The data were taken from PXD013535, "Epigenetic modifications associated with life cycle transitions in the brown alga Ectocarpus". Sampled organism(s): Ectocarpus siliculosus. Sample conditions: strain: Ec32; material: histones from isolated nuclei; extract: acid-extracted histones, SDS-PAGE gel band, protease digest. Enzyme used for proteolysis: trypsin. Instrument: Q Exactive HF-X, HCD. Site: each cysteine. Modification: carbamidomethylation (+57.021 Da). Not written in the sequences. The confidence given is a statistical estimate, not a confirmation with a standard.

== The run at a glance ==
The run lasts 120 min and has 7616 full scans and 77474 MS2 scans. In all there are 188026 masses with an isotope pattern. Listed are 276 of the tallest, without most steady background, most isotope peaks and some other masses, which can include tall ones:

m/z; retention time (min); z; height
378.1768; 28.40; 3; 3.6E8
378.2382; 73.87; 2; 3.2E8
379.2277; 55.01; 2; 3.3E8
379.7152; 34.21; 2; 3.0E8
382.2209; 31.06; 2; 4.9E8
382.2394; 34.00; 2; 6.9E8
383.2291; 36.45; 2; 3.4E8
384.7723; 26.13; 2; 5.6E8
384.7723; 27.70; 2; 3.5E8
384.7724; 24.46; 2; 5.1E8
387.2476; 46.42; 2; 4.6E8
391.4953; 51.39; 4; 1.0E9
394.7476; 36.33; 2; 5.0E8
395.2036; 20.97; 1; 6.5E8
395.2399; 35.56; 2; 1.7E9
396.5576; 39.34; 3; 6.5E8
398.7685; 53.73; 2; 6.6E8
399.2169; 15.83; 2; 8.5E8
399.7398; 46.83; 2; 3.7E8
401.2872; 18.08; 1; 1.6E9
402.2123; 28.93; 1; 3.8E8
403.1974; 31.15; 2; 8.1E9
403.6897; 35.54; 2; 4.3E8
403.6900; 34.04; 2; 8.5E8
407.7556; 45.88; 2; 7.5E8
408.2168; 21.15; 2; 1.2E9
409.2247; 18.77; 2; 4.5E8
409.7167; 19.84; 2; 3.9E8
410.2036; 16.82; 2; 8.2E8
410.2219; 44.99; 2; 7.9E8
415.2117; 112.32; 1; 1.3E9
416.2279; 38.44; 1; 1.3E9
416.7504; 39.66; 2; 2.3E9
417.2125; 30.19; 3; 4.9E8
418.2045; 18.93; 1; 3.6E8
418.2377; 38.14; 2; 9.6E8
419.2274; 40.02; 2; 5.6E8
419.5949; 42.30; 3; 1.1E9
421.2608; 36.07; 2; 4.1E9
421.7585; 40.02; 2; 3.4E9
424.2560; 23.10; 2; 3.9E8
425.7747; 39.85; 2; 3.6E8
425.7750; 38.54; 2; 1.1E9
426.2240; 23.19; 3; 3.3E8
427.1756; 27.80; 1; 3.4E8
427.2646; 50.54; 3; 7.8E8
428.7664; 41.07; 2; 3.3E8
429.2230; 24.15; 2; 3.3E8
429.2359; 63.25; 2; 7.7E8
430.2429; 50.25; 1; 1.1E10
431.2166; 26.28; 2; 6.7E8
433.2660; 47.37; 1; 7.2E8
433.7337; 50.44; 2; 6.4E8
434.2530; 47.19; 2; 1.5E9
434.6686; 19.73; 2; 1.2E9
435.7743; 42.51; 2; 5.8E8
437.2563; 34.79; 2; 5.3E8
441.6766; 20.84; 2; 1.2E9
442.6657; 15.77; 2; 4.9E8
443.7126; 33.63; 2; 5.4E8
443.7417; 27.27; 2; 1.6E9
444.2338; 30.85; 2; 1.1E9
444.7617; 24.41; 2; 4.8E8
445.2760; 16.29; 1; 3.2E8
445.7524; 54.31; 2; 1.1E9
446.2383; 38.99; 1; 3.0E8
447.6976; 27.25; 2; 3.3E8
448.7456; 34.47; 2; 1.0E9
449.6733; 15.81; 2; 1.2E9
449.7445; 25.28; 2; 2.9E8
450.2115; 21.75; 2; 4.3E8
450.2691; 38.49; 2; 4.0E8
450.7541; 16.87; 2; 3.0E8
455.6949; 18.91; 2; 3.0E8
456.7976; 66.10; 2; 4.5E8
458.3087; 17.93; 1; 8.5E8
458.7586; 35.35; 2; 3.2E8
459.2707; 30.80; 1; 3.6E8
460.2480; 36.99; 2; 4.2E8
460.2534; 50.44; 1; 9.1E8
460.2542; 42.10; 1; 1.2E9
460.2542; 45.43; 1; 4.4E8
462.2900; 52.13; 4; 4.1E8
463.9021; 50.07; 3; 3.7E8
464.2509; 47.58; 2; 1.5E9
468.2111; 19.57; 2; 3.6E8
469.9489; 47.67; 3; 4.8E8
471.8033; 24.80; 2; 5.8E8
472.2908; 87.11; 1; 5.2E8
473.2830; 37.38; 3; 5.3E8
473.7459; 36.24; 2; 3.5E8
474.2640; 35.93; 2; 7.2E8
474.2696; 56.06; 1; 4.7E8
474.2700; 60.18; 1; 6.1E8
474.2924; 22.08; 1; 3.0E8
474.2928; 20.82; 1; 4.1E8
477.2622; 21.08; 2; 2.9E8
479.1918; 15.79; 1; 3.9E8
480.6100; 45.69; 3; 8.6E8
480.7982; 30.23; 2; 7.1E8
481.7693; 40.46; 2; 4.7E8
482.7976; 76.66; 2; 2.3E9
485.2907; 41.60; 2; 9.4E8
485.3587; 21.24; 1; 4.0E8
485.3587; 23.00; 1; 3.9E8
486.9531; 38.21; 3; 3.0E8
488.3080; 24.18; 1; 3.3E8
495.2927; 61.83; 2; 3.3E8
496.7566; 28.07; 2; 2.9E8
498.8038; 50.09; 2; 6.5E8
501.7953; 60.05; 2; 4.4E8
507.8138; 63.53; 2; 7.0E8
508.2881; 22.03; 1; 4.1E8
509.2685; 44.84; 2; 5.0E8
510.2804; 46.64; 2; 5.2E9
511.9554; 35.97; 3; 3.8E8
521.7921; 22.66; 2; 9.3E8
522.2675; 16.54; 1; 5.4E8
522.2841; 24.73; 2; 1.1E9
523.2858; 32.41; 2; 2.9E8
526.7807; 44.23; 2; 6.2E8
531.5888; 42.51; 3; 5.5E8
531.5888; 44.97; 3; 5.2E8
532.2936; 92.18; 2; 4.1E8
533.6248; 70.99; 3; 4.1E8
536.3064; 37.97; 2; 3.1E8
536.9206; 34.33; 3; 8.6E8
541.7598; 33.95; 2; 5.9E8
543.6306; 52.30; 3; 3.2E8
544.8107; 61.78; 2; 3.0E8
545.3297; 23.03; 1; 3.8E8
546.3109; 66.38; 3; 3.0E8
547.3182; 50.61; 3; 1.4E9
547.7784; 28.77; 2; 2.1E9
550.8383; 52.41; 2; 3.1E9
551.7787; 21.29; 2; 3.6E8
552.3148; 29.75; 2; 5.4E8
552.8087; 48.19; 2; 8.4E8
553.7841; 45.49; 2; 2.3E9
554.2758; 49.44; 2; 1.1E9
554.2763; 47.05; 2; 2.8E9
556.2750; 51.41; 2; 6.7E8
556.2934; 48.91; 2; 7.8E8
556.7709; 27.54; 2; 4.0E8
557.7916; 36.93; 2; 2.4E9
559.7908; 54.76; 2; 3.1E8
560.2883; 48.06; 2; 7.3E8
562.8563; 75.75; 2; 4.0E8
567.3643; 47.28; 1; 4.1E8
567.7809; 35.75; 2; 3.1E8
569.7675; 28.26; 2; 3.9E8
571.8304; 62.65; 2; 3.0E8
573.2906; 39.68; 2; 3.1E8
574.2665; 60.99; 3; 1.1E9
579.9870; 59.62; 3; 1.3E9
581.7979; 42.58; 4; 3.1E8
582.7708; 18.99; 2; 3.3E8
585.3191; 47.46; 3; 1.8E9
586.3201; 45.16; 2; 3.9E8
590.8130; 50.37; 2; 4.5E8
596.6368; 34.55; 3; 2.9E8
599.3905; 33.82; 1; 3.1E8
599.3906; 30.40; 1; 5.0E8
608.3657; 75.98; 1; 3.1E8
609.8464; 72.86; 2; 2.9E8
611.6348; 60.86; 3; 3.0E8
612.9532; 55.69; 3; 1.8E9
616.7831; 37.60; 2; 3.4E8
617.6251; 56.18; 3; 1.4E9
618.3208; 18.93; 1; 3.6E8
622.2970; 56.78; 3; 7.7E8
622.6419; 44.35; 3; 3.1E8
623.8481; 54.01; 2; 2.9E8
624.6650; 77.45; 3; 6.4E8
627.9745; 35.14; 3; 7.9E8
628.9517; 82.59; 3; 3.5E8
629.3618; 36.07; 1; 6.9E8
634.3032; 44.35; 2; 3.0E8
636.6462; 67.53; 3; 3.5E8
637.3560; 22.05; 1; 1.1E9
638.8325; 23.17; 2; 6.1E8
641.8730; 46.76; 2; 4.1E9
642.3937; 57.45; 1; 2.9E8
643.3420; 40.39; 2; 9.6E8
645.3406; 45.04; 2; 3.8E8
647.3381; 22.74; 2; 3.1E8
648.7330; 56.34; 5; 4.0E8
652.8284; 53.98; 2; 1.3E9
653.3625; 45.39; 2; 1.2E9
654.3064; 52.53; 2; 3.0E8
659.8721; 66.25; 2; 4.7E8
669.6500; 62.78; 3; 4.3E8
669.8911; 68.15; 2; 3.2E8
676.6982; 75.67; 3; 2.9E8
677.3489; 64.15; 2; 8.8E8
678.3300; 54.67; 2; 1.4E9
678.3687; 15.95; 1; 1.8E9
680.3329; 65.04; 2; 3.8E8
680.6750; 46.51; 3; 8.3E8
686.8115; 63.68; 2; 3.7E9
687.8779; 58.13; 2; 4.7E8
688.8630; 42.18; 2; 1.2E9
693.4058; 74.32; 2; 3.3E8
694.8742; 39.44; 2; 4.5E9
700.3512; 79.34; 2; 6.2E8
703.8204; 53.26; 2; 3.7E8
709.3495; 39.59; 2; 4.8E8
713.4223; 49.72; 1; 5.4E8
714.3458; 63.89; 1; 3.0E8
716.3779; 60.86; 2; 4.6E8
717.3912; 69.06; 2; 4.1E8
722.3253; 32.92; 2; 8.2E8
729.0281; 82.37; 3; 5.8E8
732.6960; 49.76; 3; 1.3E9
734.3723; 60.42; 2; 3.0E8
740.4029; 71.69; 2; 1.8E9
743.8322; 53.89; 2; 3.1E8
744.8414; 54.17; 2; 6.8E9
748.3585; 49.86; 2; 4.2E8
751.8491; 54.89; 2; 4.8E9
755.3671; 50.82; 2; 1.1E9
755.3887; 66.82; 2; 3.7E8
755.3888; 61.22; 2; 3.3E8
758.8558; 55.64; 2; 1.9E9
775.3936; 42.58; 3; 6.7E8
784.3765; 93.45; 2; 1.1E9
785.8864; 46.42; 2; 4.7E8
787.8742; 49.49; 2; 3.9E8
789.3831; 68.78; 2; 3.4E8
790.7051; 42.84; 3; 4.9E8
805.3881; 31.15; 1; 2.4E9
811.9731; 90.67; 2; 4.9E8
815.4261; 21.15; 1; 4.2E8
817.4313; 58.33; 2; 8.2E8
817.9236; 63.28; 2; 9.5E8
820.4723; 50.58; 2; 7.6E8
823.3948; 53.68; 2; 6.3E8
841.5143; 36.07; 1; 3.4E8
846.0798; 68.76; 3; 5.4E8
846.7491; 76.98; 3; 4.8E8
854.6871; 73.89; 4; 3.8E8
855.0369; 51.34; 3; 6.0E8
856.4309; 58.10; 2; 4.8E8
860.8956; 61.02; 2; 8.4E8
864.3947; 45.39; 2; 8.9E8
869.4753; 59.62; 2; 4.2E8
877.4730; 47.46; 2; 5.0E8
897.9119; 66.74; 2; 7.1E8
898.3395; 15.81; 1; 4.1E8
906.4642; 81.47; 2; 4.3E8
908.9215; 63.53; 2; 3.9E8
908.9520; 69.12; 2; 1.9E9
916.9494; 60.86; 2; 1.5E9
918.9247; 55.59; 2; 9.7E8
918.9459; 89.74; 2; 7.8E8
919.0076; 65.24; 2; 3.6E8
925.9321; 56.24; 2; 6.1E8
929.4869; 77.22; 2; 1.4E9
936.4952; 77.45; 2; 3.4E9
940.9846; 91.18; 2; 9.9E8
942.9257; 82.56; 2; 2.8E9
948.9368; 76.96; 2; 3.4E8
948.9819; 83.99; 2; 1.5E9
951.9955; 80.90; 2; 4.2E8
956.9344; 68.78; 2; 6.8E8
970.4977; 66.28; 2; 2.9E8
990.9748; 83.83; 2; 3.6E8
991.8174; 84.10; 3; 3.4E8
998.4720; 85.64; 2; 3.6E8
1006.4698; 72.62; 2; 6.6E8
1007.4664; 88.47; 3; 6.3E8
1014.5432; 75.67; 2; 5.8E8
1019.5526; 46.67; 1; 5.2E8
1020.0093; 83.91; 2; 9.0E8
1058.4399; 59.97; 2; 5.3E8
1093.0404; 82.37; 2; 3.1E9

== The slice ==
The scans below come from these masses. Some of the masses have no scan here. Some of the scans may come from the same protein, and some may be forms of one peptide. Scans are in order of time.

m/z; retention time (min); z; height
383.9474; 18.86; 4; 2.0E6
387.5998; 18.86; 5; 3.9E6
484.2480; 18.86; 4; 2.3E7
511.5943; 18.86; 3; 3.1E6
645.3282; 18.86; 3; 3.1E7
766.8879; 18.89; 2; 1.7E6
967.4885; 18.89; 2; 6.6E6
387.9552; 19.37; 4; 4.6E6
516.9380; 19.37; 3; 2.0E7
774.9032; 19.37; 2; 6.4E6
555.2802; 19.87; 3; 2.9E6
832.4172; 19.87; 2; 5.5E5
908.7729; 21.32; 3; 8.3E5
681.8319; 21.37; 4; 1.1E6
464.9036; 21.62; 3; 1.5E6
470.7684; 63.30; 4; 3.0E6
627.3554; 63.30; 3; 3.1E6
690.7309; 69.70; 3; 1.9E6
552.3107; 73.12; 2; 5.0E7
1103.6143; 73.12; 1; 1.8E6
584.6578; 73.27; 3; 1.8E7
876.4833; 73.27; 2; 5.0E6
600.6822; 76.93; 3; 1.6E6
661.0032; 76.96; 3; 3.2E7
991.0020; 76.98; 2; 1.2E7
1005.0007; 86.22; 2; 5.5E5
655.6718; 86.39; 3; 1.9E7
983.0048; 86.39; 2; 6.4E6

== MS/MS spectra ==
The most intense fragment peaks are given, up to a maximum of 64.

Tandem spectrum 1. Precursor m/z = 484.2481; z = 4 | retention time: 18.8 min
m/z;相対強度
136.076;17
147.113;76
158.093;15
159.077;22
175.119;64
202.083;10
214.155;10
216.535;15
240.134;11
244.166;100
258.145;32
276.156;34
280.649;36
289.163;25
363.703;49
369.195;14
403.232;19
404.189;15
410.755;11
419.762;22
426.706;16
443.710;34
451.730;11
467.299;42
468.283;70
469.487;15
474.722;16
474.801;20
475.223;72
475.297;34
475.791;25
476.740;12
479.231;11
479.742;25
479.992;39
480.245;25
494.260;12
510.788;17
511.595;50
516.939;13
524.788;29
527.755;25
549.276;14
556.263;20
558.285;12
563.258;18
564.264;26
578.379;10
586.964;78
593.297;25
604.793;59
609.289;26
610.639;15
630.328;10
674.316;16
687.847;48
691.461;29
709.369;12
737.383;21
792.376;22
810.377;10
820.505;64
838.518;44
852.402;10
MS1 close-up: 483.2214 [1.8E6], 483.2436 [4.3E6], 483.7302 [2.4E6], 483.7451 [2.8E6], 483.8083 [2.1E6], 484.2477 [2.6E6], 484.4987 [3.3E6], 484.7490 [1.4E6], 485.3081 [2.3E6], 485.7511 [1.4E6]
Proposed sequence: SASRPARPGPAPGGDRDGGR, almost certain
Source protein: Plectin/eS10 N-terminal domain-containing protein (Esi_0071_0067, D7G639)
Peak labels: {"y1-NH3": 158.093, "b2": 159.077, "y1": 175.119, "y5++": 280.649, "y3": 289.163, "b7++": 363.703, "y4": 404.189, "y9++": 443.710, "y10++": 479.231, "parent-H2O++++": 479.742, "parent-NH3++++": 479.992, "parent-NH3++++ M+1": 480.245, "y16+++": 511.595, "b11++": 524.788, "y11++": 527.755, "b17+++": 549.276, "y12++": 556.263, "y13++": 604.793, "b14++": 630.328, "b15++": 687.847, "b7-NH3": 709.369}

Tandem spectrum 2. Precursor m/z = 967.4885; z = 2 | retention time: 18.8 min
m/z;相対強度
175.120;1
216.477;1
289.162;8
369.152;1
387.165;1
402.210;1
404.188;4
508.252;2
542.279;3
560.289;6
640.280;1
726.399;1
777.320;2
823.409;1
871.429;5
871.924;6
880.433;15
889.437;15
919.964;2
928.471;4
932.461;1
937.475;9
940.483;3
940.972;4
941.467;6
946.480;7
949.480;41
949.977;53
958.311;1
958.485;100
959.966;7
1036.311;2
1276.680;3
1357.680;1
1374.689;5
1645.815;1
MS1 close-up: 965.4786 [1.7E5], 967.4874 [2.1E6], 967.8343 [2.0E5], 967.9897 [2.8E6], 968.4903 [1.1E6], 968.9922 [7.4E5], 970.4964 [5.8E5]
Same neutral mass as scan 1, in a different charge state and at about the same time. Recurring here: that scan's y1, y3 and y4.
Proposed sequence: SASRPARPGPAPGGDRDGGR, highly likely
Source protein: Plectin/eS10 N-terminal domain-containing protein (Esi_0071_0067, D7G639)
Peak labels: {"y1": 175.120, "y3": 289.162, "y4-NH3": 387.165, "b4": 402.210, "y4": 404.188, "y5-H2O": 542.279, "y5": 560.289, "b7": 726.399, "b17++": 823.409, "b19-H2O++": 871.429, "b19-NH3++": 871.924, "b19++": 880.433, "parent-H2O++": 958.485, "b15": 1374.689, "b17": 1645.815}

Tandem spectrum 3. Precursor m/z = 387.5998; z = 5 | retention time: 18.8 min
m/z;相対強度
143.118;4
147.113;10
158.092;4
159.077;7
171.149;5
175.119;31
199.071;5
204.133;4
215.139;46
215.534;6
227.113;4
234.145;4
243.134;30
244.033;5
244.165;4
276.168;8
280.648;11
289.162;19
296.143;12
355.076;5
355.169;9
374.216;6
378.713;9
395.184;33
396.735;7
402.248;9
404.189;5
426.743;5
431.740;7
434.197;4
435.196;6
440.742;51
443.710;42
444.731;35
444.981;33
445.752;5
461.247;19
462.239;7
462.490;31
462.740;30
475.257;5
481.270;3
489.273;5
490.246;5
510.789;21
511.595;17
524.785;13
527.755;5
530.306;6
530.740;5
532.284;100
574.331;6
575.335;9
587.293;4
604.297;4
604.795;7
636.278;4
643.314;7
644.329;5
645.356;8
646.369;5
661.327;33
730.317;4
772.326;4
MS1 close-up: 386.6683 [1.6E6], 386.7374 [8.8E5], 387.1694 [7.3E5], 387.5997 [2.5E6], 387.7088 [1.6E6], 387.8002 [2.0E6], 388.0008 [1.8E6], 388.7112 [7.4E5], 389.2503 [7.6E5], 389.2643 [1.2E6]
Same neutral mass as scan 2, in a different charge state and at about the same time. Shared peaks include scan 2's y1, y3 and y4.
Proposed sequence: SASRPARPGPAPGGDRDGGR, almost certain
Source protein: Plectin/eS10 N-terminal domain-containing protein (Esi_0071_0067, D7G639)
Peak labels: {"y1-NH3": 158.092, "b2": 159.077, "y1": 175.119, "y5++": 280.648, "y3": 289.162, "y9+++": 296.143, "y8++": 395.184, "y4": 404.189, "b9-H2O++": 431.740, "y9-NH3++": 435.196, "b9++": 440.742, "y9++": 443.710, "b10++": 489.273, "y16+++": 511.595, "b11++": 524.785, "y11++": 527.755, "b19+++": 587.293, "y13++": 604.795}

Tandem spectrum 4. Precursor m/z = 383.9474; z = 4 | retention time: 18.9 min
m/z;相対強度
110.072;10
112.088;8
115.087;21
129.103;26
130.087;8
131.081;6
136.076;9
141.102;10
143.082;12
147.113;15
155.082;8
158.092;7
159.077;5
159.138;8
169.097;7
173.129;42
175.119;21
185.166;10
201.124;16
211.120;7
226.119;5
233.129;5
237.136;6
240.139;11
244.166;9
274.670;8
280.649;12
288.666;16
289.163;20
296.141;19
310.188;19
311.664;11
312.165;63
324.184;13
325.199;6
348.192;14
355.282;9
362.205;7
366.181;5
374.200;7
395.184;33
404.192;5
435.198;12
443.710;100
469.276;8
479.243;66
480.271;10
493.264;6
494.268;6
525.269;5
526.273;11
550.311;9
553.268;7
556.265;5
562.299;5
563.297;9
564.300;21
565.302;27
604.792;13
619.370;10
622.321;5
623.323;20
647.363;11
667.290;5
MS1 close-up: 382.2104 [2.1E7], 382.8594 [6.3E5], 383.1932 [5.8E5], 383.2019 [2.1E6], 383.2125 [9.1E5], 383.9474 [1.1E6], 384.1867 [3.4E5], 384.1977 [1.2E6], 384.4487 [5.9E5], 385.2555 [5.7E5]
Compared with scan 2, the neutral mass is about 401.20 Da lighter. Shared peaks include scan 2's y1, y3 and y4. Moved by the same mass: scan 2's b7 to 325.199 (b3 here).
Proposed sequence: PARPGPAPGGDRDGGR, almost certain
Source protein: Plectin/eS10 N-terminal domain-containing protein (Esi_0071_0067, D7G639)
Peak labels: {"immonium R-NH3": 112.088, "a2": 141.102, "PG internal": 155.082, "y1-NH3": 158.092, "b2": 169.097, "y1": 175.119, "GPA internal": 226.119, "b5++": 240.139, "y5++": 280.649, "b6++": 288.666, "y3": 289.163, "y9+++": 296.141, "b7++": 324.184, "b3": 325.199, "y8++": 395.184, "y4": 404.192, "y9-NH3++": 435.198, "y9++": 443.710, "y15+++": 479.243, "y12++": 556.265, "b12++": 565.302, "y13++": 604.792, "a7": 619.370, "b7": 647.363}

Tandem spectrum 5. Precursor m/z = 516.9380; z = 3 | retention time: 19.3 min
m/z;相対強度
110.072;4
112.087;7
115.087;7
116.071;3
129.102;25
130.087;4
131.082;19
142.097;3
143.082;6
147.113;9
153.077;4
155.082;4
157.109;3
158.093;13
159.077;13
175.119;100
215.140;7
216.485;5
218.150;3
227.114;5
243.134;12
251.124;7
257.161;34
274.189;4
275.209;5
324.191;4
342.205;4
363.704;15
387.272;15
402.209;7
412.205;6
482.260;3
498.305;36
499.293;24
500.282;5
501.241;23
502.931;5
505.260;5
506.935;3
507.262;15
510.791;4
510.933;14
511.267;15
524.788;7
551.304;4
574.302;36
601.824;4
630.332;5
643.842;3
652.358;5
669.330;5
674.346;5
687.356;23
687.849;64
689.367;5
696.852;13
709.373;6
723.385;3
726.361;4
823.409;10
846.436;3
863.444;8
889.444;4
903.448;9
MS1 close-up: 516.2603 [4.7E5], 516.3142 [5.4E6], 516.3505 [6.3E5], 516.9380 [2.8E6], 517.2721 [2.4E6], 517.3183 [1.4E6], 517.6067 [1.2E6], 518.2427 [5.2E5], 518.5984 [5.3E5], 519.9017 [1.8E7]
Against scan 2, this peptide measures about 385.17 Da lighter. Shared peaks include that scan's b4 and y1. Shifted by that mass, divided by the ion's charge: scan 2's b19++ to 687.849 (b15++ here).
Proposed sequence: SASRPARPGPAPGGDR, almost certain
Source protein: Plectin/eS10 N-terminal domain-containing protein (Esi_0071_0067, D7G639)
Peak labels: {"immonium R-NH3": 112.087, "a2": 131.082, "PG internal": 155.082, "y1-H2O": 157.109, "y1-NH3": 158.093, "b2": 159.077, "y1": 175.119, "y5++": 251.124, "b7++": 363.704, "b4": 402.209, "y9++": 412.205, "y5": 501.241, "parent-H2O+++": 510.933, "parent-NH3+++": 511.267, "b11++": 524.788, "y12++": 574.302, "b13++": 601.824, "b14++": 630.332, "y13-NH3++": 643.842, "y13++": 652.358, "y7": 669.330, "y14-NH3++": 687.356, "b15++": 687.849, "b7-NH3": 709.373, "y8": 726.361, "y9": 823.409, "b9-NH3": 863.444}

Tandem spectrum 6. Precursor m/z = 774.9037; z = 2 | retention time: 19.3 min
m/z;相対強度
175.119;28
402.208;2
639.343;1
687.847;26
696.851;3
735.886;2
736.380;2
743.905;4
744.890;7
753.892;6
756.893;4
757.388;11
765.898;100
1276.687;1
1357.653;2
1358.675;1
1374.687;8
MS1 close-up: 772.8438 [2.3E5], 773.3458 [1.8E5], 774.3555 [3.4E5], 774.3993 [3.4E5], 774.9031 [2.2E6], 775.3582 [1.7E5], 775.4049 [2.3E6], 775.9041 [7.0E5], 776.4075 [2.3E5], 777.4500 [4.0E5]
The same neutral mass as scan 5, in a different charge state and at about the same time. The peaks in common include that scan's b4, b15++ and y1.
Proposed sequence: SASRPARPGPAPGGDR, about even
Source protein: Plectin/eS10 N-terminal domain-containing protein (Esi_0071_0067, D7G639), if the peptide is right
Peak labels: {"y1": 175.119, "b4": 402.208, "b15++": 687.847, "parent-H2O++": 765.898, "b15-NH3": 1357.653, "b15": 1374.687}

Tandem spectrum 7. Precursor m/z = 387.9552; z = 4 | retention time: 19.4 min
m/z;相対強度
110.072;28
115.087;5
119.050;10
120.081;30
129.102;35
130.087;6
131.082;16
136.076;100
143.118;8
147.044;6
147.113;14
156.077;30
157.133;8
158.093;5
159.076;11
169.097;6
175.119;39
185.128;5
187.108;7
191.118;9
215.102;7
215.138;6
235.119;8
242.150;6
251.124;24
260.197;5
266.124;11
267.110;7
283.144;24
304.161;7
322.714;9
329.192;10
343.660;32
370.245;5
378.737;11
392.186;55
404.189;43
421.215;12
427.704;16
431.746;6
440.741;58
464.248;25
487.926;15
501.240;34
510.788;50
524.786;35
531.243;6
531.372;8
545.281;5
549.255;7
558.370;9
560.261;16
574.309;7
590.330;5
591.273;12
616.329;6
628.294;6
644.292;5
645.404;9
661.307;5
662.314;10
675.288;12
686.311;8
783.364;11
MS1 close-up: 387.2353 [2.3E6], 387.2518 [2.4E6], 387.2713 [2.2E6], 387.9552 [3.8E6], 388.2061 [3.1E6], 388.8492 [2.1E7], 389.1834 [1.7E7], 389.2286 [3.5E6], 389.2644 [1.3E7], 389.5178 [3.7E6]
Same neutral mass as scan 5, in a different charge state and at about the same time. Shared peaks include that scan's b2, b11++, y1, y5 and y5++.
Proposed sequence: SASRPARPGPAPGGDR, highly likely
Source protein: Plectin/eS10 N-terminal domain-containing protein (Esi_0071_0067, D7G639)
Peak labels: {"a2": 131.082, "y1-NH3": 158.093, "b2": 159.076, "y1": 175.119, "y5++": 251.124, "y4": 404.189, "b9++": 440.741, "y14+++": 464.248, "y15+++": 487.926, "y5": 501.240, "b11++": 524.786}

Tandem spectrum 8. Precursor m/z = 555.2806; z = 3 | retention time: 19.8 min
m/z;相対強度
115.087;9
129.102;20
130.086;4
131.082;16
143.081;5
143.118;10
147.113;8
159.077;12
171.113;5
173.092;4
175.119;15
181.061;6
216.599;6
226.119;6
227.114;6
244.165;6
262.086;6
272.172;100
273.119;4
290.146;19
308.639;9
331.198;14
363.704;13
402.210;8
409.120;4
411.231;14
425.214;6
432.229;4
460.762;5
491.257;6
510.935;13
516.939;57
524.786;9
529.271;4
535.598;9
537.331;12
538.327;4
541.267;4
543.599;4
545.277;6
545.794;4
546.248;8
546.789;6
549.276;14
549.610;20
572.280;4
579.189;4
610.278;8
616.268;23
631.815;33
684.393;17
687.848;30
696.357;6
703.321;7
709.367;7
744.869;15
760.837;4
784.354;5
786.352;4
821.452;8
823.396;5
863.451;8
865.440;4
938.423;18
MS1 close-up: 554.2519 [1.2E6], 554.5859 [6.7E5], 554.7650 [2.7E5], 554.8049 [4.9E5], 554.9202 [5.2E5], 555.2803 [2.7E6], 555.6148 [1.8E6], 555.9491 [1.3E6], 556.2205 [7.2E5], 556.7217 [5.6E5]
Against scan 5, the neutral mass is about 115.03 Da heavier. Shared peaks include scan 5's b2, b4, b7++, b11++ and b15++. Moved by the same mass, divided by the ion's charge: that scan's y1 to 290.146 (y2 here), y5 to 616.268 (y6 here), y5++ to 308.639 (y6++ here), y7 to 784.354 (y8 here), y12++ to 631.815 (y13++ here).
Proposed sequence: SASRPARPGPAPGGDRD, highly likely
Source protein: Plectin/eS10 N-terminal domain-containing protein (Esi_0071_0067, D7G639)
Peak labels: {"a2": 131.082, "b2": 159.077, "GPA internal": 226.119, "y2-NH3": 273.119, "y2": 290.146, "y6++": 308.639, "b7++": 363.704, "b4": 402.210, "b9-NH3++": 432.229, "b11++": 524.786, "parent-H2O+++": 549.276, "parent-NH3+++": 549.610, "y6": 616.268, "y13++": 631.815, "b15++": 687.848, "y15-NH3++": 744.869, "y8": 784.354, "b9-NH3": 863.451}

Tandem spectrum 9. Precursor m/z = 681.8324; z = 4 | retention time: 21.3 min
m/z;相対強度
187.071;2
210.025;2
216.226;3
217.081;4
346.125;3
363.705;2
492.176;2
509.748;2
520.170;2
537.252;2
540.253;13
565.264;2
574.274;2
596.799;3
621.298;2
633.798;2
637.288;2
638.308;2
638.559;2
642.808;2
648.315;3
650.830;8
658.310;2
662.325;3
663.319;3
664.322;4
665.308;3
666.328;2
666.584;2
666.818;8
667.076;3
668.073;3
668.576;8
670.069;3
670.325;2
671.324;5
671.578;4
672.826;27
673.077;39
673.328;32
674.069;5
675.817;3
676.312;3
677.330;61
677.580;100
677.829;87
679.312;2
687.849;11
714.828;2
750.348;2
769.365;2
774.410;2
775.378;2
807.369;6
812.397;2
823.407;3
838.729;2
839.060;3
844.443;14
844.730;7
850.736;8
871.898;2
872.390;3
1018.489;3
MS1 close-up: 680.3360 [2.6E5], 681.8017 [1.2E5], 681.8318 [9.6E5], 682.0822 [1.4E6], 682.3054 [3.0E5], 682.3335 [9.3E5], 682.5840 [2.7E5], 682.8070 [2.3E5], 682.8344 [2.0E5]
Proposed sequence: SASRPARPGPAPGGDRDGGR[Methyl]GGYGGGGDR, less likely; SASRPARPGPAPGGDRDGGRGGYGGGGD[Methyl]R, less likely
The fragments leave the site open.
Source protein: Plectin/eS10 N-terminal domain-containing protein (Esi_0071_0067, D7G639), if the peptide is right
Peak labels for the first candidate: {"b7++": 363.705, "y12++": 540.253, "y14-H2O++": 666.818, "y14++": 675.817, "y14++ M+1": 676.312, "parent-H2O++++": 677.330, "parent-NH3++++": 677.580, "parent-NH3++++ M+1": 677.829, "b15++": 687.849, "b27+++": 812.397, "b17++": 823.407, "b28+++": 850.736}

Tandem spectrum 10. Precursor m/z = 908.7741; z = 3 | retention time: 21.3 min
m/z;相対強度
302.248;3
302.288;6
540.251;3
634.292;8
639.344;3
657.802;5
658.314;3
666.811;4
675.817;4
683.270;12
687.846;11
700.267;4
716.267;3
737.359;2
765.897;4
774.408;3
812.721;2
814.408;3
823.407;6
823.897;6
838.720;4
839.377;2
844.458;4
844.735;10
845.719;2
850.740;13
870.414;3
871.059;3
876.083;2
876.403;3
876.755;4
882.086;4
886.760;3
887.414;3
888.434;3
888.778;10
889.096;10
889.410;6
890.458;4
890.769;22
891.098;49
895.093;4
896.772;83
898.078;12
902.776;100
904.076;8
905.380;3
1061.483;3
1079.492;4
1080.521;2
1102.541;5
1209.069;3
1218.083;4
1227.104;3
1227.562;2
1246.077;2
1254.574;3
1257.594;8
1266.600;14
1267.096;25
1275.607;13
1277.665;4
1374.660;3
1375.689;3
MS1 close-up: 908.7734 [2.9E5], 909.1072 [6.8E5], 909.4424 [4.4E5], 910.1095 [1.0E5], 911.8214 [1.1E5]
Proposed sequence: SASRPARPGPAPGGDRDGGR[Methyl]GGYGGGGDR, less likely; SASRPARPGPAPGGDRDGGRGGYGGGGD[Methyl]R, less likely
The fragments leave the site open.
Source protein: Plectin/eS10 N-terminal domain-containing protein (Esi_0071_0067, D7G639), if the peptide is right
Peak labels for the first candidate: {"y12++": 540.251, "y14-H2O++": 666.811, "y14++": 675.817, "b15++": 687.846, "b16++": 765.897, "b17-H2O++": 814.408, "b17++": 823.407, "parent-H2O+++": 902.776, "y12-H2O": 1061.483, "y12": 1079.492, "b27-H2O++": 1209.069, "b27++": 1218.083, "b28-H2O++": 1266.600, "b28-NH3++": 1267.096, "b28++": 1275.607}

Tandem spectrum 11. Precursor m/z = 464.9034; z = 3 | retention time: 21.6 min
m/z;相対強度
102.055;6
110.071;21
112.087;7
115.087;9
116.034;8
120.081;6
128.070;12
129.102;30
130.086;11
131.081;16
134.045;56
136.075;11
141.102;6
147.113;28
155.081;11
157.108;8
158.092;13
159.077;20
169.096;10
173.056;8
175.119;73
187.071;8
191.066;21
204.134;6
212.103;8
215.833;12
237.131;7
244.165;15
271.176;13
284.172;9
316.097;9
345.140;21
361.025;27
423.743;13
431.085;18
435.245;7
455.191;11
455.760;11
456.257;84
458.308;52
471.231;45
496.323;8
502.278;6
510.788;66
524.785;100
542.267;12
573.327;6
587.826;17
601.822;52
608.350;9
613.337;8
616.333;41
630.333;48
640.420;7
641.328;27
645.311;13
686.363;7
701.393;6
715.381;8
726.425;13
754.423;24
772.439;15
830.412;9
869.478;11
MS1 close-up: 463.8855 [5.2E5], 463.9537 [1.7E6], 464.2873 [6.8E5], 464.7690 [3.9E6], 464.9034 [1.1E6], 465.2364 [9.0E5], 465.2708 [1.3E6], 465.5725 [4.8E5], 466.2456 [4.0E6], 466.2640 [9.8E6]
Relative to scan 7, this peptide measures about 156.10 Da lighter. Shared peaks include that scan's b2 and b11++. Moved by the same mass: that scan's y5 to 345.140 (y4 here).
Proposed sequence: SASRPARPGPAPGGD, about even
Source protein: Plectin/eS10 N-terminal domain-containing protein (Esi_0071_0067, D7G639), if the peptide is right
Peak labels: {"immonium R-NH3": 112.087, "y1-H2O": 116.034, "a2": 131.081, "y1": 134.045, "b2": 159.077, "y2-H2O": 173.056, "y2": 191.066, "PGG internal": 212.103, "y4": 345.140, "b11++": 524.785, "b13++": 601.822, "b14++": 630.333}

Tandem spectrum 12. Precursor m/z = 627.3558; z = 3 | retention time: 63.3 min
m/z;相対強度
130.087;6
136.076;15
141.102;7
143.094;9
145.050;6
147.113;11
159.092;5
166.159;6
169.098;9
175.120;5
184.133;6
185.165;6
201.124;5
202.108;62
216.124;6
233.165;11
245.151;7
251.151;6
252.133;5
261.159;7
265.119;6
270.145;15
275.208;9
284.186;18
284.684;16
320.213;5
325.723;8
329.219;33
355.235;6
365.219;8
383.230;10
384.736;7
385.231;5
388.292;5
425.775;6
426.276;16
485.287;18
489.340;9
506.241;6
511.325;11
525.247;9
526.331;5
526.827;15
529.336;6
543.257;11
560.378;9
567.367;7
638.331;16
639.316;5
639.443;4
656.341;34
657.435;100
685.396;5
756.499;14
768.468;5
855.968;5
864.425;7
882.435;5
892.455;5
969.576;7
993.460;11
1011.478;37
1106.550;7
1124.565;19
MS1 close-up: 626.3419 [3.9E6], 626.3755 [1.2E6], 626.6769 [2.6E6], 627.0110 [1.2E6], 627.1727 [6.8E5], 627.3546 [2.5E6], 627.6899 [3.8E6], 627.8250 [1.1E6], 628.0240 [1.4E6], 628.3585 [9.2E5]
Proposed sequence: EYLHLPEEIVPATLKK, almost certain
Source protein: Plectin/eS10 N-terminal domain-containing protein (Esi_0071_0067, D7G639)
Peak labels: {"y1-NH3": 130.087, "immonium Y": 136.076, "PA-CO internal": 141.102, "y1": 147.113, "PA internal": 169.098, "LH internal": 251.151, "PAT-H2O internal": 252.133, "a2": 265.119, "PAT internal": 270.145, "y2": 275.208, "y6-H2O++": 320.213, "y6++": 329.219, "PATL internal": 383.230, "y3": 388.292, "y4": 489.340, "b8++": 506.241, "PATLK internal": 511.325, "b4-H2O": 525.247, "b4": 543.257, "y5": 560.378, "b5-H2O": 638.331, "b5": 656.341, "y6": 657.435, "y7": 756.499, "b7-H2O": 864.425, "b7": 882.435, "b8-H2O": 993.460, "b8": 1011.478, "b9-H2O": 1106.550, "b9": 1124.565}

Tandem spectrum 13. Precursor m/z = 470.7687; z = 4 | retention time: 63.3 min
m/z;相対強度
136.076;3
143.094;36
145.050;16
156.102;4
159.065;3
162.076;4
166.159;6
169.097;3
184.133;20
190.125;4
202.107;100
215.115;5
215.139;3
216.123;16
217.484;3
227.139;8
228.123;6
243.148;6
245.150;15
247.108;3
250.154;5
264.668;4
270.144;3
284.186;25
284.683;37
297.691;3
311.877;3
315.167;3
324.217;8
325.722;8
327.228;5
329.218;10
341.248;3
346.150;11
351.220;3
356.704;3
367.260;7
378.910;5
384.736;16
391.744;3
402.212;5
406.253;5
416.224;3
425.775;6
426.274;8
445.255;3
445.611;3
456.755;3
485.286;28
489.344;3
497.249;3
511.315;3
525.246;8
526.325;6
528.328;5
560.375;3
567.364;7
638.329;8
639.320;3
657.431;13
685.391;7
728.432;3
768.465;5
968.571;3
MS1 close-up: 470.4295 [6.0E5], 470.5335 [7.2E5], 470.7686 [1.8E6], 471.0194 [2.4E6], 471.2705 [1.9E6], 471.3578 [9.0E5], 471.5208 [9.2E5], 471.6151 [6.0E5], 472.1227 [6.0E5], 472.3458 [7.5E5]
The same neutral mass as scan 12, at another charge and at about the same time. Shared peaks include that scan's y4, y5, y6 and y6++.
Proposed sequence: EYLHLPEEIVPATLKK, about even
Source protein: Plectin/eS10 N-terminal domain-containing protein (Esi_0071_0067, D7G639), if the peptide is right
Peak labels: {"immonium Y": 136.076, "y6++": 329.218, "y4": 489.344, "b4-H2O": 525.246, "y5": 560.375, "b5-H2O": 638.329, "y6": 657.431}

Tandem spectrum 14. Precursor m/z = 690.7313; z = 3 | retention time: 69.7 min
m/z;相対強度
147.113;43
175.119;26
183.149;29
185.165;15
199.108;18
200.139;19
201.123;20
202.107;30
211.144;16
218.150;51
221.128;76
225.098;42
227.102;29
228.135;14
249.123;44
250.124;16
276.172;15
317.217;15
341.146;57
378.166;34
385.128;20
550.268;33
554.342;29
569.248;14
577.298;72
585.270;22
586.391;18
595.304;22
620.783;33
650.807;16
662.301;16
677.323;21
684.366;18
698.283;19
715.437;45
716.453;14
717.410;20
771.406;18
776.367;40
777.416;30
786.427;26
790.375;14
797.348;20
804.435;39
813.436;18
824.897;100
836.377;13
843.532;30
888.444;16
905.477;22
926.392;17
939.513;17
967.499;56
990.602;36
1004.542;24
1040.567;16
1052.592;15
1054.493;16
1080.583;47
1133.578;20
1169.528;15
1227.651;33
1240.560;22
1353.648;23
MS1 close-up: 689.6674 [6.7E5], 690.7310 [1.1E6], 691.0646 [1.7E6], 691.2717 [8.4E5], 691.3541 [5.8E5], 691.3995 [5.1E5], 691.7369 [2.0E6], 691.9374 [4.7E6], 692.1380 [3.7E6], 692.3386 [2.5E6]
Proposed sequence: NRLAVYSYLFKEGVLVAK, almost certain
Source protein: Plectin/eS10 N-terminal domain-containing protein (Esi_0071_0067, D7G639)
Peak labels: {"y1": 147.113, "y2-H2O": 200.139, "y2-NH3": 201.123, "y2": 218.150, "y3": 317.217, "b5": 554.342, "y6": 586.391, "y7": 715.437, "b6": 717.410, "b13++": 771.406, "b7-H2O": 786.427, "b7": 804.435, "y8": 843.532, "b8": 967.499, "y9": 990.602, "a9": 1052.592, "b9": 1080.583, "b10": 1227.651}
Probable second peptide in the scan: TFEVQSLPGFEK/2 at m/z 691.35, with b2 249.123, b3 378.166, y5 577.298, y7 777.416, y8 905.477, y9 1004.542, y10 1133.578

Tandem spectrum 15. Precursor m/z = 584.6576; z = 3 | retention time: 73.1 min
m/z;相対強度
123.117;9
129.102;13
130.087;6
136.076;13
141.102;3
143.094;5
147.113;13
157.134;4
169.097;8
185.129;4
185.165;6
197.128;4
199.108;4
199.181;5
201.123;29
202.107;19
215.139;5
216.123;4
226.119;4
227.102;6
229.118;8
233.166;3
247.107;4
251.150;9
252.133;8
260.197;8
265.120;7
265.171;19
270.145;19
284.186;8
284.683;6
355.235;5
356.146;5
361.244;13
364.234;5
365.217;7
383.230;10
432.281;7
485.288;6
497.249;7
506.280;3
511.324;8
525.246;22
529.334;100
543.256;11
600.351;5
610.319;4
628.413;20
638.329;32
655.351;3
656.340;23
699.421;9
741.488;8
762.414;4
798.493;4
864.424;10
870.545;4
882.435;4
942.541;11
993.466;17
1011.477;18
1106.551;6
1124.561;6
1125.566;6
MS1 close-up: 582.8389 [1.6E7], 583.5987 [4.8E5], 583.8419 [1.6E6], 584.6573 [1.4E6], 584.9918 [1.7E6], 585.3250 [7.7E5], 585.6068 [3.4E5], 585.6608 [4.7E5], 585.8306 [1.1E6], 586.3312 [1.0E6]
Compared with scan 12, this peptide measures about 128.09 Da lighter. The peaks in common include scan 12's b4, b5, b7, b8, b9 and y1. Shifted by that mass, divided by the ion's charge: that scan's y3 to 260.197 (y2 here), y4 to 361.244 (y3 here), y5 to 432.281 (y4 here), y6 to 529.334 (y5 here), y6++ to 265.171 (y5++ here).
Proposed sequence: EYLHLPEEIVPATLK, almost certain
Source protein: Plectin/eS10 N-terminal domain-containing protein (Esi_0071_0067, D7G639)
Peak labels: {"y1-H2O": 129.102, "y1-NH3": 130.087, "immonium Y": 136.076, "PA-CO internal": 141.102, "y1": 147.113, "PA internal": 169.097, "VP internal": 197.128, "PE-CO internal": 199.108, "TL internal": 215.139, "PE internal": 227.102, "LH internal": 251.150, "PAT-H2O internal": 252.133, "y2": 260.197, "a2": 265.120, "y5++": 265.171, "PAT internal": 270.145, "PEE internal": 356.146, "y3": 361.244, "LHL internal": 364.234, "PATL internal": 383.230, "y4": 432.281, "y5-H2O": 511.324, "b4-H2O": 525.246, "y5": 529.334, "b4": 543.256, "b5-H2O": 638.329, "b5": 656.340, "y7": 741.488, "b7-H2O": 864.424, "b7": 882.435, "b8-H2O": 993.466, "b8": 1011.477, "b9-H2O": 1106.551, "b9": 1124.561, "b9 M+1": 1125.566}

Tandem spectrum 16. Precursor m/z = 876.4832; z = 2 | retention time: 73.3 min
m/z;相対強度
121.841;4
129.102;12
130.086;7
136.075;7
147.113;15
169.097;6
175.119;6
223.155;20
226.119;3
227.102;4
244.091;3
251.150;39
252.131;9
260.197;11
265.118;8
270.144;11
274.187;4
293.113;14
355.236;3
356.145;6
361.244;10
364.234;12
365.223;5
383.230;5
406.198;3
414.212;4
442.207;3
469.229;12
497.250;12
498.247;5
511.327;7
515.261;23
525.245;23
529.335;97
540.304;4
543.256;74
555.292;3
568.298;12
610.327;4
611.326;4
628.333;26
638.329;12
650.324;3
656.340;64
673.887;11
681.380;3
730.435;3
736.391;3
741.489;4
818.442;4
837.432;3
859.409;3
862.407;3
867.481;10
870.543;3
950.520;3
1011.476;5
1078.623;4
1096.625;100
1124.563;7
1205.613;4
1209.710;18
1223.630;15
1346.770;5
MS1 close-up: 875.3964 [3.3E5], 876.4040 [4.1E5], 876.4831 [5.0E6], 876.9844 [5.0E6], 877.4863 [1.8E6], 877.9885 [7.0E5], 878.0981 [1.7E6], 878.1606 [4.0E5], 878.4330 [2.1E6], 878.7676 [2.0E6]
Same neutral mass as scan 15, at another charge and at about the same time. Recurring here: scan 15's b5, b8, b9, y1, y2, y3, y5 and y7.
Proposed sequence: EYLHLPEEIVPATLK, almost certain
Source protein: Plectin/eS10 N-terminal domain-containing protein (Esi_0071_0067, D7G639)
Peak labels: {"y1-H2O": 129.102, "y1-NH3": 130.086, "immonium Y": 136.075, "y1": 147.113, "PA internal": 169.097, "LH-CO internal": 223.155, "PE internal": 227.102, "LH internal": 251.150, "y2": 260.197, "a2": 265.118, "PAT internal": 270.144, "b2": 293.113, "PEE internal": 356.145, "y3": 361.244, "LHL internal": 364.234, "PATL internal": 383.230, "b3": 406.198, "YLH internal": 414.212, "LPEE internal": 469.229, "y5-H2O": 511.327, "a4": 515.261, "b4-H2O": 525.245, "y5": 529.335, "y10-NH3++": 540.304, "b4": 543.256, "PEEIV internal": 568.298, "b5-H2O": 638.329, "b5": 656.340, "y12++": 673.887, "y13++": 730.435, "y7": 741.489, "parent-H2O++": 867.481, "b8": 1011.476, "y10-H2O": 1078.623, "y10": 1096.625, "b9": 1124.563, "b10-H2O": 1205.613, "y11": 1209.710, "b10": 1223.630, "y12": 1346.770}

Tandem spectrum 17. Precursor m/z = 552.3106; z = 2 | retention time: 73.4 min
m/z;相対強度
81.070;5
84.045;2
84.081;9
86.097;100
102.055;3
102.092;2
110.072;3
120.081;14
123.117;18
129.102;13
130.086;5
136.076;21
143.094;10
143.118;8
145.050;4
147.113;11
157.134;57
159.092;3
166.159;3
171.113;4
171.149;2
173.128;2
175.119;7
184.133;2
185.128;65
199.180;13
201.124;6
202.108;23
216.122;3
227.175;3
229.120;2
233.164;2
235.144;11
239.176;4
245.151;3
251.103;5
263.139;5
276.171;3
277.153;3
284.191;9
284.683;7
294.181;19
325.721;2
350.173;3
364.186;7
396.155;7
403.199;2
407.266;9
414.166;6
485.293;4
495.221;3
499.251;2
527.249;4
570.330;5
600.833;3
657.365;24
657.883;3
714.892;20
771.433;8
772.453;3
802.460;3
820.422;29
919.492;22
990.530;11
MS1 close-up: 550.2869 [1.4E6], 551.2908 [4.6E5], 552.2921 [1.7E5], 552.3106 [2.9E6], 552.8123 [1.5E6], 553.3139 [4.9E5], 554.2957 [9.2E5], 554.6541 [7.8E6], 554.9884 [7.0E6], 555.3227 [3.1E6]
Proposed sequence: LAVYSYLFK, almost certain
Source protein: Plectin/eS10 N-terminal domain-containing protein (Esi_0071_0067, D7G639)
Peak labels: {"immonium K-NH3": 84.081, "immonium L/I": 86.097, "immonium F": 120.081, "y1-H2O": 129.102, "y1-NH3": 130.086, "immonium Y": 136.076, "AV-CO internal": 143.118, "y1": 147.113, "a2": 157.134, "AV internal": 171.113, "b2": 185.128, "VY-CO internal": 235.144, "YS internal": 251.103, "VY internal": 263.139, "y2-H2O": 276.171, "y2-NH3": 277.153, "y2": 294.181, "VYS internal": 350.173, "SYL internal": 364.186, "YSY-H2O internal": 396.155, "y3": 407.266, "YSY internal": 414.166, "YSYL internal": 527.249, "y4": 570.330, "y5": 657.365, "y6": 820.422, "y7": 919.492, "y8": 990.530}

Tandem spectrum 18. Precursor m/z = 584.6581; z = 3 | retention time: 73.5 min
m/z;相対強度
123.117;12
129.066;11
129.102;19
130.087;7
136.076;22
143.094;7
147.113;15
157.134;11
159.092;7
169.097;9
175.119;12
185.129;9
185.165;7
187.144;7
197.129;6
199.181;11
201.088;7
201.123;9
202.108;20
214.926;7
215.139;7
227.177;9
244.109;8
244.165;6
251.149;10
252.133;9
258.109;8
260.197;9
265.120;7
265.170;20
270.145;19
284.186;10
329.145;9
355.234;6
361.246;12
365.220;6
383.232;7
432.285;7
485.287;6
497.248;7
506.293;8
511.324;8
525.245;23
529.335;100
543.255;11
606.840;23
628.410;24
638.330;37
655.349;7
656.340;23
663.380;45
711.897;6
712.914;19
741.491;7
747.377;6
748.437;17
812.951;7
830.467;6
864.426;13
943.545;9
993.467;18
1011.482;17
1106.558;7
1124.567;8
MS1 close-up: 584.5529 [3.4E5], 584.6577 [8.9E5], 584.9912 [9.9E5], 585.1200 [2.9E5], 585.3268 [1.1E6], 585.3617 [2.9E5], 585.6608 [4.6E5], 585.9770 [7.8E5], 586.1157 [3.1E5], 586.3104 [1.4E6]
Same neutral mass as scan 16, at another charge and at about the same time. Shared peaks include scan 16's b5, b8, b9, y1, y2, y3, y5 and y7.
Proposed sequence: EYLHLPEEIVPATLK, almost certain
Source protein: Plectin/eS10 N-terminal domain-containing protein (Esi_0071_0067, D7G639)
Peak labels: {"y1-H2O": 129.102, "y1-NH3": 130.087, "immonium Y": 136.076, "y1": 147.113, "PA internal": 169.097, "TL-CO internal": 187.144, "VP internal": 197.129, "TL internal": 215.139, "LH internal": 251.149, "PAT-H2O internal": 252.133, "y2": 260.197, "a2": 265.120, "y5++": 265.170, "PAT internal": 270.145, "y3": 361.246, "PATL internal": 383.232, "y4": 432.285, "y5-H2O": 511.324, "b4-H2O": 525.245, "y5": 529.335, "b4": 543.255, "y6": 628.410, "b5-H2O": 638.330, "b5": 656.340, "y7": 741.491, "b7-H2O": 864.426, "b8-H2O": 993.467, "b8": 1011.482, "b9-H2O": 1106.558, "b9": 1124.567}

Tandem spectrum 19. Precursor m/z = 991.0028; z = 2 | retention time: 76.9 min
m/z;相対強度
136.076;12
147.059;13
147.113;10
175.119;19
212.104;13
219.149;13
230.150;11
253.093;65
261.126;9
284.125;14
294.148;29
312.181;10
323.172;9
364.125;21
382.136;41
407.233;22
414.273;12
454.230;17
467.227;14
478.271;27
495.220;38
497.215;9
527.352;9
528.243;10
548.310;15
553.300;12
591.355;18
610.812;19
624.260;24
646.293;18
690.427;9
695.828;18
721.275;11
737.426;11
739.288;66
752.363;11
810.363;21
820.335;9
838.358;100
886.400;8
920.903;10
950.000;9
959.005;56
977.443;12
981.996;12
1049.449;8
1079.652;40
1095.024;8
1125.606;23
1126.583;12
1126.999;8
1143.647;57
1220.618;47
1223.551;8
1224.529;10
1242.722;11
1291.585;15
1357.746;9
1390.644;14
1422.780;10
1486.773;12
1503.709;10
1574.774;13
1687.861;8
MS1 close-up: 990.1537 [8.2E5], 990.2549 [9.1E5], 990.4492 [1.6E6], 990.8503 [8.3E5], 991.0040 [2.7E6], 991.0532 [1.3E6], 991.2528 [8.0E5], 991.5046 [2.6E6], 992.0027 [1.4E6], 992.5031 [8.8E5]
Proposed sequence: HDEIEDVPNLEVLALM[Oxidation]K, almost certain
Source protein: Plectin/eS10 N-terminal domain-containing protein (Esi_0071_0067, D7G639)
Peak labels: {"y1": 147.113, "PN internal": 212.104, "y2-CH4SO": 230.150, "b2": 253.093, "LM[Oxidation] internal": 261.126, "y2": 294.148, "b3-H2O": 364.125, "b3": 382.136, "y3": 407.233, "y4-CH4SO": 414.273, "PNLE internal": 454.230, "a4": 467.227, "y4": 478.271, "b4": 495.220, "y5-CH4SO": 527.352, "PNLEV internal": 553.300, "y5": 591.355, "b5": 624.260, "b11++": 646.293, "y6": 690.427, "b12++": 695.828, "b6-H2O": 721.275, "b6": 739.288, "b13++": 752.363, "a7": 810.363, "b7-H2O": 820.335, "b7": 838.358, "parent-CH4SO++": 959.005, "parent-H2O++": 981.996, "b9": 1049.449, "y10-CH4SO": 1079.652, "y10": 1143.647, "y11": 1242.722, "b11": 1291.585, "y12": 1357.746, "b12": 1390.644, "y13-CH4SO": 1422.780, "y13": 1486.773, "b14": 1574.774, "b15": 1687.861}

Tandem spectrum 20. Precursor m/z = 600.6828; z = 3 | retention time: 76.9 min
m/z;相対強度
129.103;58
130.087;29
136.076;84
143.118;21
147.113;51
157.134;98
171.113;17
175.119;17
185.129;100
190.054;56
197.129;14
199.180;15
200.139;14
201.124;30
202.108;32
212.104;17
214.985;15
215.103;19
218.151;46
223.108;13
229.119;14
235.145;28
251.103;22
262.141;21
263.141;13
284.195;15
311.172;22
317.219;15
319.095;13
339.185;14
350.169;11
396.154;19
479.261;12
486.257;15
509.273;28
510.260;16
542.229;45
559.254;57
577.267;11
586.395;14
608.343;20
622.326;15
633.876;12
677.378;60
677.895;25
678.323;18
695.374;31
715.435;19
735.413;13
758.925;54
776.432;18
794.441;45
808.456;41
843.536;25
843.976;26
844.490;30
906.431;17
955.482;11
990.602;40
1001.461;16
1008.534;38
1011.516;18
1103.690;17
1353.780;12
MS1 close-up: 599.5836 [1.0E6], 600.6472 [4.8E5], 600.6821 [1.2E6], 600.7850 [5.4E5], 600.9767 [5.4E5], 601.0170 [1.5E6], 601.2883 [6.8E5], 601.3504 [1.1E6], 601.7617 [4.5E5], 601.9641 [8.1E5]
Compared with scan 14, this peptide measures about 270.15 Da lighter. Shared peaks include that scan's y1, y2, y3, y6, y7, y8 and y9. Moved by the same mass: that scan's b5 to 284.195 (b3 here).
Proposed sequence: LAVYSYLFKEGVLVAK, almost certain
Source protein: Plectin/eS10 N-terminal domain-containing protein (Esi_0071_0067, D7G639)
Peak labels: {"y1-H2O": 129.103, "y1-NH3": 130.087, "immonium Y": 136.076, "AV-CO internal": 143.118, "y1": 147.113, "a2": 157.134, "AV internal": 171.113, "b2": 185.129, "y2-H2O": 200.139, "y2-NH3": 201.124, "y2": 218.151, "YS-CO internal": 223.108, "VY-CO internal": 235.145, "YS internal": 251.103, "VY internal": 263.141, "b3": 284.195, "y3": 317.219, "VYS internal": 350.169, "y6": 586.395, "y11++": 633.876, "y7": 715.435, "y13++": 758.925, "y14++": 808.456, "y8": 843.536, "y15++": 843.976, "y9": 990.602, "y10": 1103.690, "y12": 1353.780}

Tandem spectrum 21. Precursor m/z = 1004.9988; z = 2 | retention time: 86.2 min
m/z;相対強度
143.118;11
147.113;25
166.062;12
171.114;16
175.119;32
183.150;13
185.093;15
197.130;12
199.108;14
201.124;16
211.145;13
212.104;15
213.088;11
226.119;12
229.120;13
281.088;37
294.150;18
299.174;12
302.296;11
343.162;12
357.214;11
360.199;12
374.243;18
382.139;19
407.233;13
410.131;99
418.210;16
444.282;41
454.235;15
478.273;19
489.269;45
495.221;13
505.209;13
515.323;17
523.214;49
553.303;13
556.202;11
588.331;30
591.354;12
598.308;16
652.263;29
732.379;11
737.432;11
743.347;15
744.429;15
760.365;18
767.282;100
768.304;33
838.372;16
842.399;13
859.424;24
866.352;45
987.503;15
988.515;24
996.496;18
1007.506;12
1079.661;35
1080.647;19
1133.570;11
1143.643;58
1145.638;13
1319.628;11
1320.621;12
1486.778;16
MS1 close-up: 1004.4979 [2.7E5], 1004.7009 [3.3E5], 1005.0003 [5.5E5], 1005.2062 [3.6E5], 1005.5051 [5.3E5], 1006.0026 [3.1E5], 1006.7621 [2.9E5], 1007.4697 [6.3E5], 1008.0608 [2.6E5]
Compared with scan 19, this peptide measures about 27.99 Da heavier. The peaks in common include scan 19's y1, y2, y3, y4, y5, y10 and y13. Moved by the same mass: that scan's b2 to 281.088, b3 to 410.131, b4 to 523.214, b5 to 652.263, b6 to 767.282.
Proposed sequence: [Formyl]-HDEIEDVPNLEVLALM[Oxidation]K, highly likely
Source protein: Plectin/eS10 N-terminal domain-containing protein (Esi_0071_0067, D7G639)
Peak labels: {"y1": 147.113, "b1": 166.062, "VP internal": 197.130, "EV-CO internal": 201.124, "PN internal": 212.104, "EV internal": 229.120, "b2": 281.088, "y2": 294.150, "a3": 382.139, "y3": 407.233, "b3": 410.131, "y4": 478.273, "a4": 495.221, "b4-H2O": 505.209, "b4": 523.214, "y5": 591.354, "b5": 652.263, "b6": 767.282, "b7": 866.352, "parent-NH3++": 996.496, "y10": 1143.643, "y13": 1486.778}

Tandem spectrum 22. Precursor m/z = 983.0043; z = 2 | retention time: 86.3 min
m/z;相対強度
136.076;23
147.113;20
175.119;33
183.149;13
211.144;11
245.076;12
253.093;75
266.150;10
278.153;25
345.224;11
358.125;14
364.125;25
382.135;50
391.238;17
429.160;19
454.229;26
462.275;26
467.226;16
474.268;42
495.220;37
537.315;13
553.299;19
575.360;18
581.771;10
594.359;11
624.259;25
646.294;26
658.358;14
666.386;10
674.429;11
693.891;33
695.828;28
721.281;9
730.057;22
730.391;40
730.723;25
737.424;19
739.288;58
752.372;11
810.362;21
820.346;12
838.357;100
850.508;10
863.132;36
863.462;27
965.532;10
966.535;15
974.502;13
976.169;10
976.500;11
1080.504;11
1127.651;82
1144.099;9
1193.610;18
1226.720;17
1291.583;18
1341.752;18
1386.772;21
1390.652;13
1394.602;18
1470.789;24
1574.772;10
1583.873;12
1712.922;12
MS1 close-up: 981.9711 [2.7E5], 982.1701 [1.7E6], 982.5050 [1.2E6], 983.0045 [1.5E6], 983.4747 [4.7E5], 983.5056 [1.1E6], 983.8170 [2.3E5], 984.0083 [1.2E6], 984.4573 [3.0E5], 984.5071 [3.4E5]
Compared with scan 19, this peptide measures about 16.00 Da lighter. Shared peaks include that scan's b7, b11, b11++, b12, b12++, b13++, b14 and y1. Shifted by that mass: that scan's y2 to 278.153, y3 to 391.238, y4 to 462.275, y5 to 575.360, y6 to 674.429.
Proposed sequence: HDEIEDVPNLEVLALMK, almost certain
Source protein: Plectin/eS10 N-terminal domain-containing protein (Esi_0071_0067, D7G639)
Peak labels: {"y1": 147.113, "DE internal": 245.076, "b2": 253.093, "y2": 278.153, "b3-H2O": 364.125, "b3": 382.135, "y3": 391.238, "PNLE internal": 454.229, "y4": 462.275, "a4": 467.226, "b4": 495.220, "PNLEV internal": 553.299, "y5": 575.360, "b10++": 581.771, "b5": 624.259, "b11++": 646.294, "PNLEVL internal": 666.386, "y6": 674.429, "b12++": 695.828, "b6-H2O": 721.281, "b6": 739.288, "b13++": 752.372, "a7": 810.362, "b7-H2O": 820.346, "b7": 838.357, "y10": 1127.651, "y11": 1226.720, "b11": 1291.583, "y12": 1341.752, "b12": 1390.652, "y13": 1470.789, "b14": 1574.772, "y14": 1583.873, "y15": 1712.922}

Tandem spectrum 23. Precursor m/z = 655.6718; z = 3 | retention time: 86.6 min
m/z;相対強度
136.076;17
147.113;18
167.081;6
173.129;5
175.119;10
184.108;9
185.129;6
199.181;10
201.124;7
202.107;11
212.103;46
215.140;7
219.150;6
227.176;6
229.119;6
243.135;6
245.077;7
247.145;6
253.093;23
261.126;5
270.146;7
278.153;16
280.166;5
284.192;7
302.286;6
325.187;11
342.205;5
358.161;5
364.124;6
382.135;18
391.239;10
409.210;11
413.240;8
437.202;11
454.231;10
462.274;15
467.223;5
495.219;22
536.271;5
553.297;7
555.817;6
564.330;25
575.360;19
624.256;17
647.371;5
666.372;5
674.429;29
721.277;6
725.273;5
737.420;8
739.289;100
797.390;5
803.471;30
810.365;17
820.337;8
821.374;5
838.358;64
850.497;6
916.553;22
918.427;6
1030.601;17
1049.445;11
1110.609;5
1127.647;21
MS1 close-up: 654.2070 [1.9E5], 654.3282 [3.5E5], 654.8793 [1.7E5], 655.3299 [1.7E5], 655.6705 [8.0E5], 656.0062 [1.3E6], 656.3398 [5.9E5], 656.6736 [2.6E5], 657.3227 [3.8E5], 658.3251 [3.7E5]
Same neutral mass as scan 22, at another charge and at about the same time. The peaks in common include scan 22's b7, y1, y2, y3, y4, y5, y6 and y10.
Proposed sequence: HDEIEDVPNLEVLALMK, almost certain
Source protein: Plectin/eS10 N-terminal domain-containing protein (Esi_0071_0067, D7G639)
Peak labels: {"y1": 147.113, "PN-CO internal": 184.108, "LA internal": 185.129, "EV-CO internal": 201.124, "PN internal": 212.103, "EI-CO internal": 215.140, "EV internal": 229.119, "EI internal": 243.135, "DE internal": 245.077, "b2": 253.093, "y2-NH3": 261.126, "y2": 278.153, "PNL internal": 325.187, "LEV internal": 342.205, "DEI internal": 358.161, "b3-H2O": 364.124, "b3": 382.135, "y3": 391.239, "EVLA internal": 413.240, "PNLE internal": 454.231, "y4": 462.274, "a4": 467.223, "b4": 495.219, "PNLEV internal": 553.297, "y10-NH3++": 555.817, "y10++": 564.330, "y5": 575.360, "b5": 624.256, "y6": 674.429, "b6-H2O": 721.277, "b6": 739.289, "y7": 803.471, "a7": 810.365, "b7": 838.358, "y8": 916.553, "y9": 1030.601, "b9": 1049.445, "y10": 1127.647}

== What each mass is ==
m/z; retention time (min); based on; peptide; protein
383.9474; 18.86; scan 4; PARPGPAPGGDRDGGR; Plectin/eS10 N-terminal domain-containing protein (D7G639)
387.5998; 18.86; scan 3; SASRPARPGPAPGGDRDGGR; Plectin/eS10 N-terminal domain-containing protein (D7G639)
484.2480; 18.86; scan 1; SASRPARPGPAPGGDRDGGR; Plectin/eS10 N-terminal domain-containing protein (D7G639)
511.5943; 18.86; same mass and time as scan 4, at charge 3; PARPGPAPGGDRDGGR; Plectin/eS10 N-terminal domain-containing protein (D7G639)
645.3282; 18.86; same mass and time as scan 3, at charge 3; SASRPARPGPAPGGDRDGGR; Plectin/eS10 N-terminal domain-containing protein (D7G639)
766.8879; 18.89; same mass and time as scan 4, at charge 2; PARPGPAPGGDRDGGR; Plectin/eS10 N-terminal domain-containing protein (D7G639)
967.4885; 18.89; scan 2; SASRPARPGPAPGGDRDGGR; Plectin/eS10 N-terminal domain-containing protein (D7G639)
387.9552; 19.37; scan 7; SASRPARPGPAPGGDR; Plectin/eS10 N-terminal domain-containing protein (D7G639)
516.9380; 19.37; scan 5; SASRPARPGPAPGGDR; Plectin/eS10 N-terminal domain-containing protein (D7G639)
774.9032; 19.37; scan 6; SASRPARPGPAPGGDR (uncertain); Plectin/eS10 N-terminal domain-containing protein (D7G639), if the peptide is right
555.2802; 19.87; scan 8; SASRPARPGPAPGGDRD; Plectin/eS10 N-terminal domain-containing protein (D7G639)
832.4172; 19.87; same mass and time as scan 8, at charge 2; SASRPARPGPAPGGDRD; Plectin/eS10 N-terminal domain-containing protein (D7G639)
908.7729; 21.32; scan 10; SASRPARPGPAPGGDRDGGR[Methyl]GGYGGGGDR (only a guess); Plectin/eS10 N-terminal domain-containing protein (D7G639), if the peptide is right
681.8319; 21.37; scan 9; SASRPARPGPAPGGDRDGGR[Methyl]GGYGGGGDR (only a guess); Plectin/eS10 N-terminal domain-containing protein (D7G639), if the peptide is right
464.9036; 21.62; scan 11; SASRPARPGPAPGGD (uncertain); Plectin/eS10 N-terminal domain-containing protein (D7G639), if the peptide is right
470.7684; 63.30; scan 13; EYLHLPEEIVPATLKK (uncertain); Plectin/eS10 N-terminal domain-containing protein (D7G639), if the peptide is right
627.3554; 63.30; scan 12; EYLHLPEEIVPATLKK; Plectin/eS10 N-terminal domain-containing protein (D7G639)
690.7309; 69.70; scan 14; NRLAVYSYLFKEGVLVAK; Plectin/eS10 N-terminal domain-containing protein (D7G639)
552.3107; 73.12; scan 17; LAVYSYLFK; Plectin/eS10 N-terminal domain-containing protein (D7G639)
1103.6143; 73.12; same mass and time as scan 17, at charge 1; LAVYSYLFK; Plectin/eS10 N-terminal domain-containing protein (D7G639)
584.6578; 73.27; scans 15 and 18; EYLHLPEEIVPATLK; Plectin/eS10 N-terminal domain-containing protein (D7G639)
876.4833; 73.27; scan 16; EYLHLPEEIVPATLK; Plectin/eS10 N-terminal domain-containing protein (D7G639)
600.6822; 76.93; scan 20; LAVYSYLFKEGVLVAK; Plectin/eS10 N-terminal domain-containing protein (D7G639)
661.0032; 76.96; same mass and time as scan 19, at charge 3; HDEIEDVPNLEVLALM[Oxidation]K; Plectin/eS10 N-terminal domain-containing protein (D7G639)
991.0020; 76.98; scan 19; HDEIEDVPNLEVLALM[Oxidation]K; Plectin/eS10 N-terminal domain-containing protein (D7G639)
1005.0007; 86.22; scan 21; [Formyl]-HDEIEDVPNLEVLALM[Oxidation]K; Plectin/eS10 N-terminal domain-containing protein (D7G639)
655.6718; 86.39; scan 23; HDEIEDVPNLEVLALMK; Plectin/eS10 N-terminal domain-containing protein (D7G639)
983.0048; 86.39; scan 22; HDEIEDVPNLEVLALMK; Plectin/eS10 N-terminal domain-containing protein (D7G639)

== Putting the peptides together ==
- Scans 1, 2, 3, 4, 5, 7, 8, 12, 14, 15, 16, 17, 18, 19, 20, 21, 22 and 23: 10 peptides of Plectin/eS10 N-terminal domain-containing protein (Esi_0071_0067, D7G639). These scans cover residues 7-24, 32-48 and 79-114 of its 160 residues. Scans 6, 9, 10, 11 and 13 may belong here too.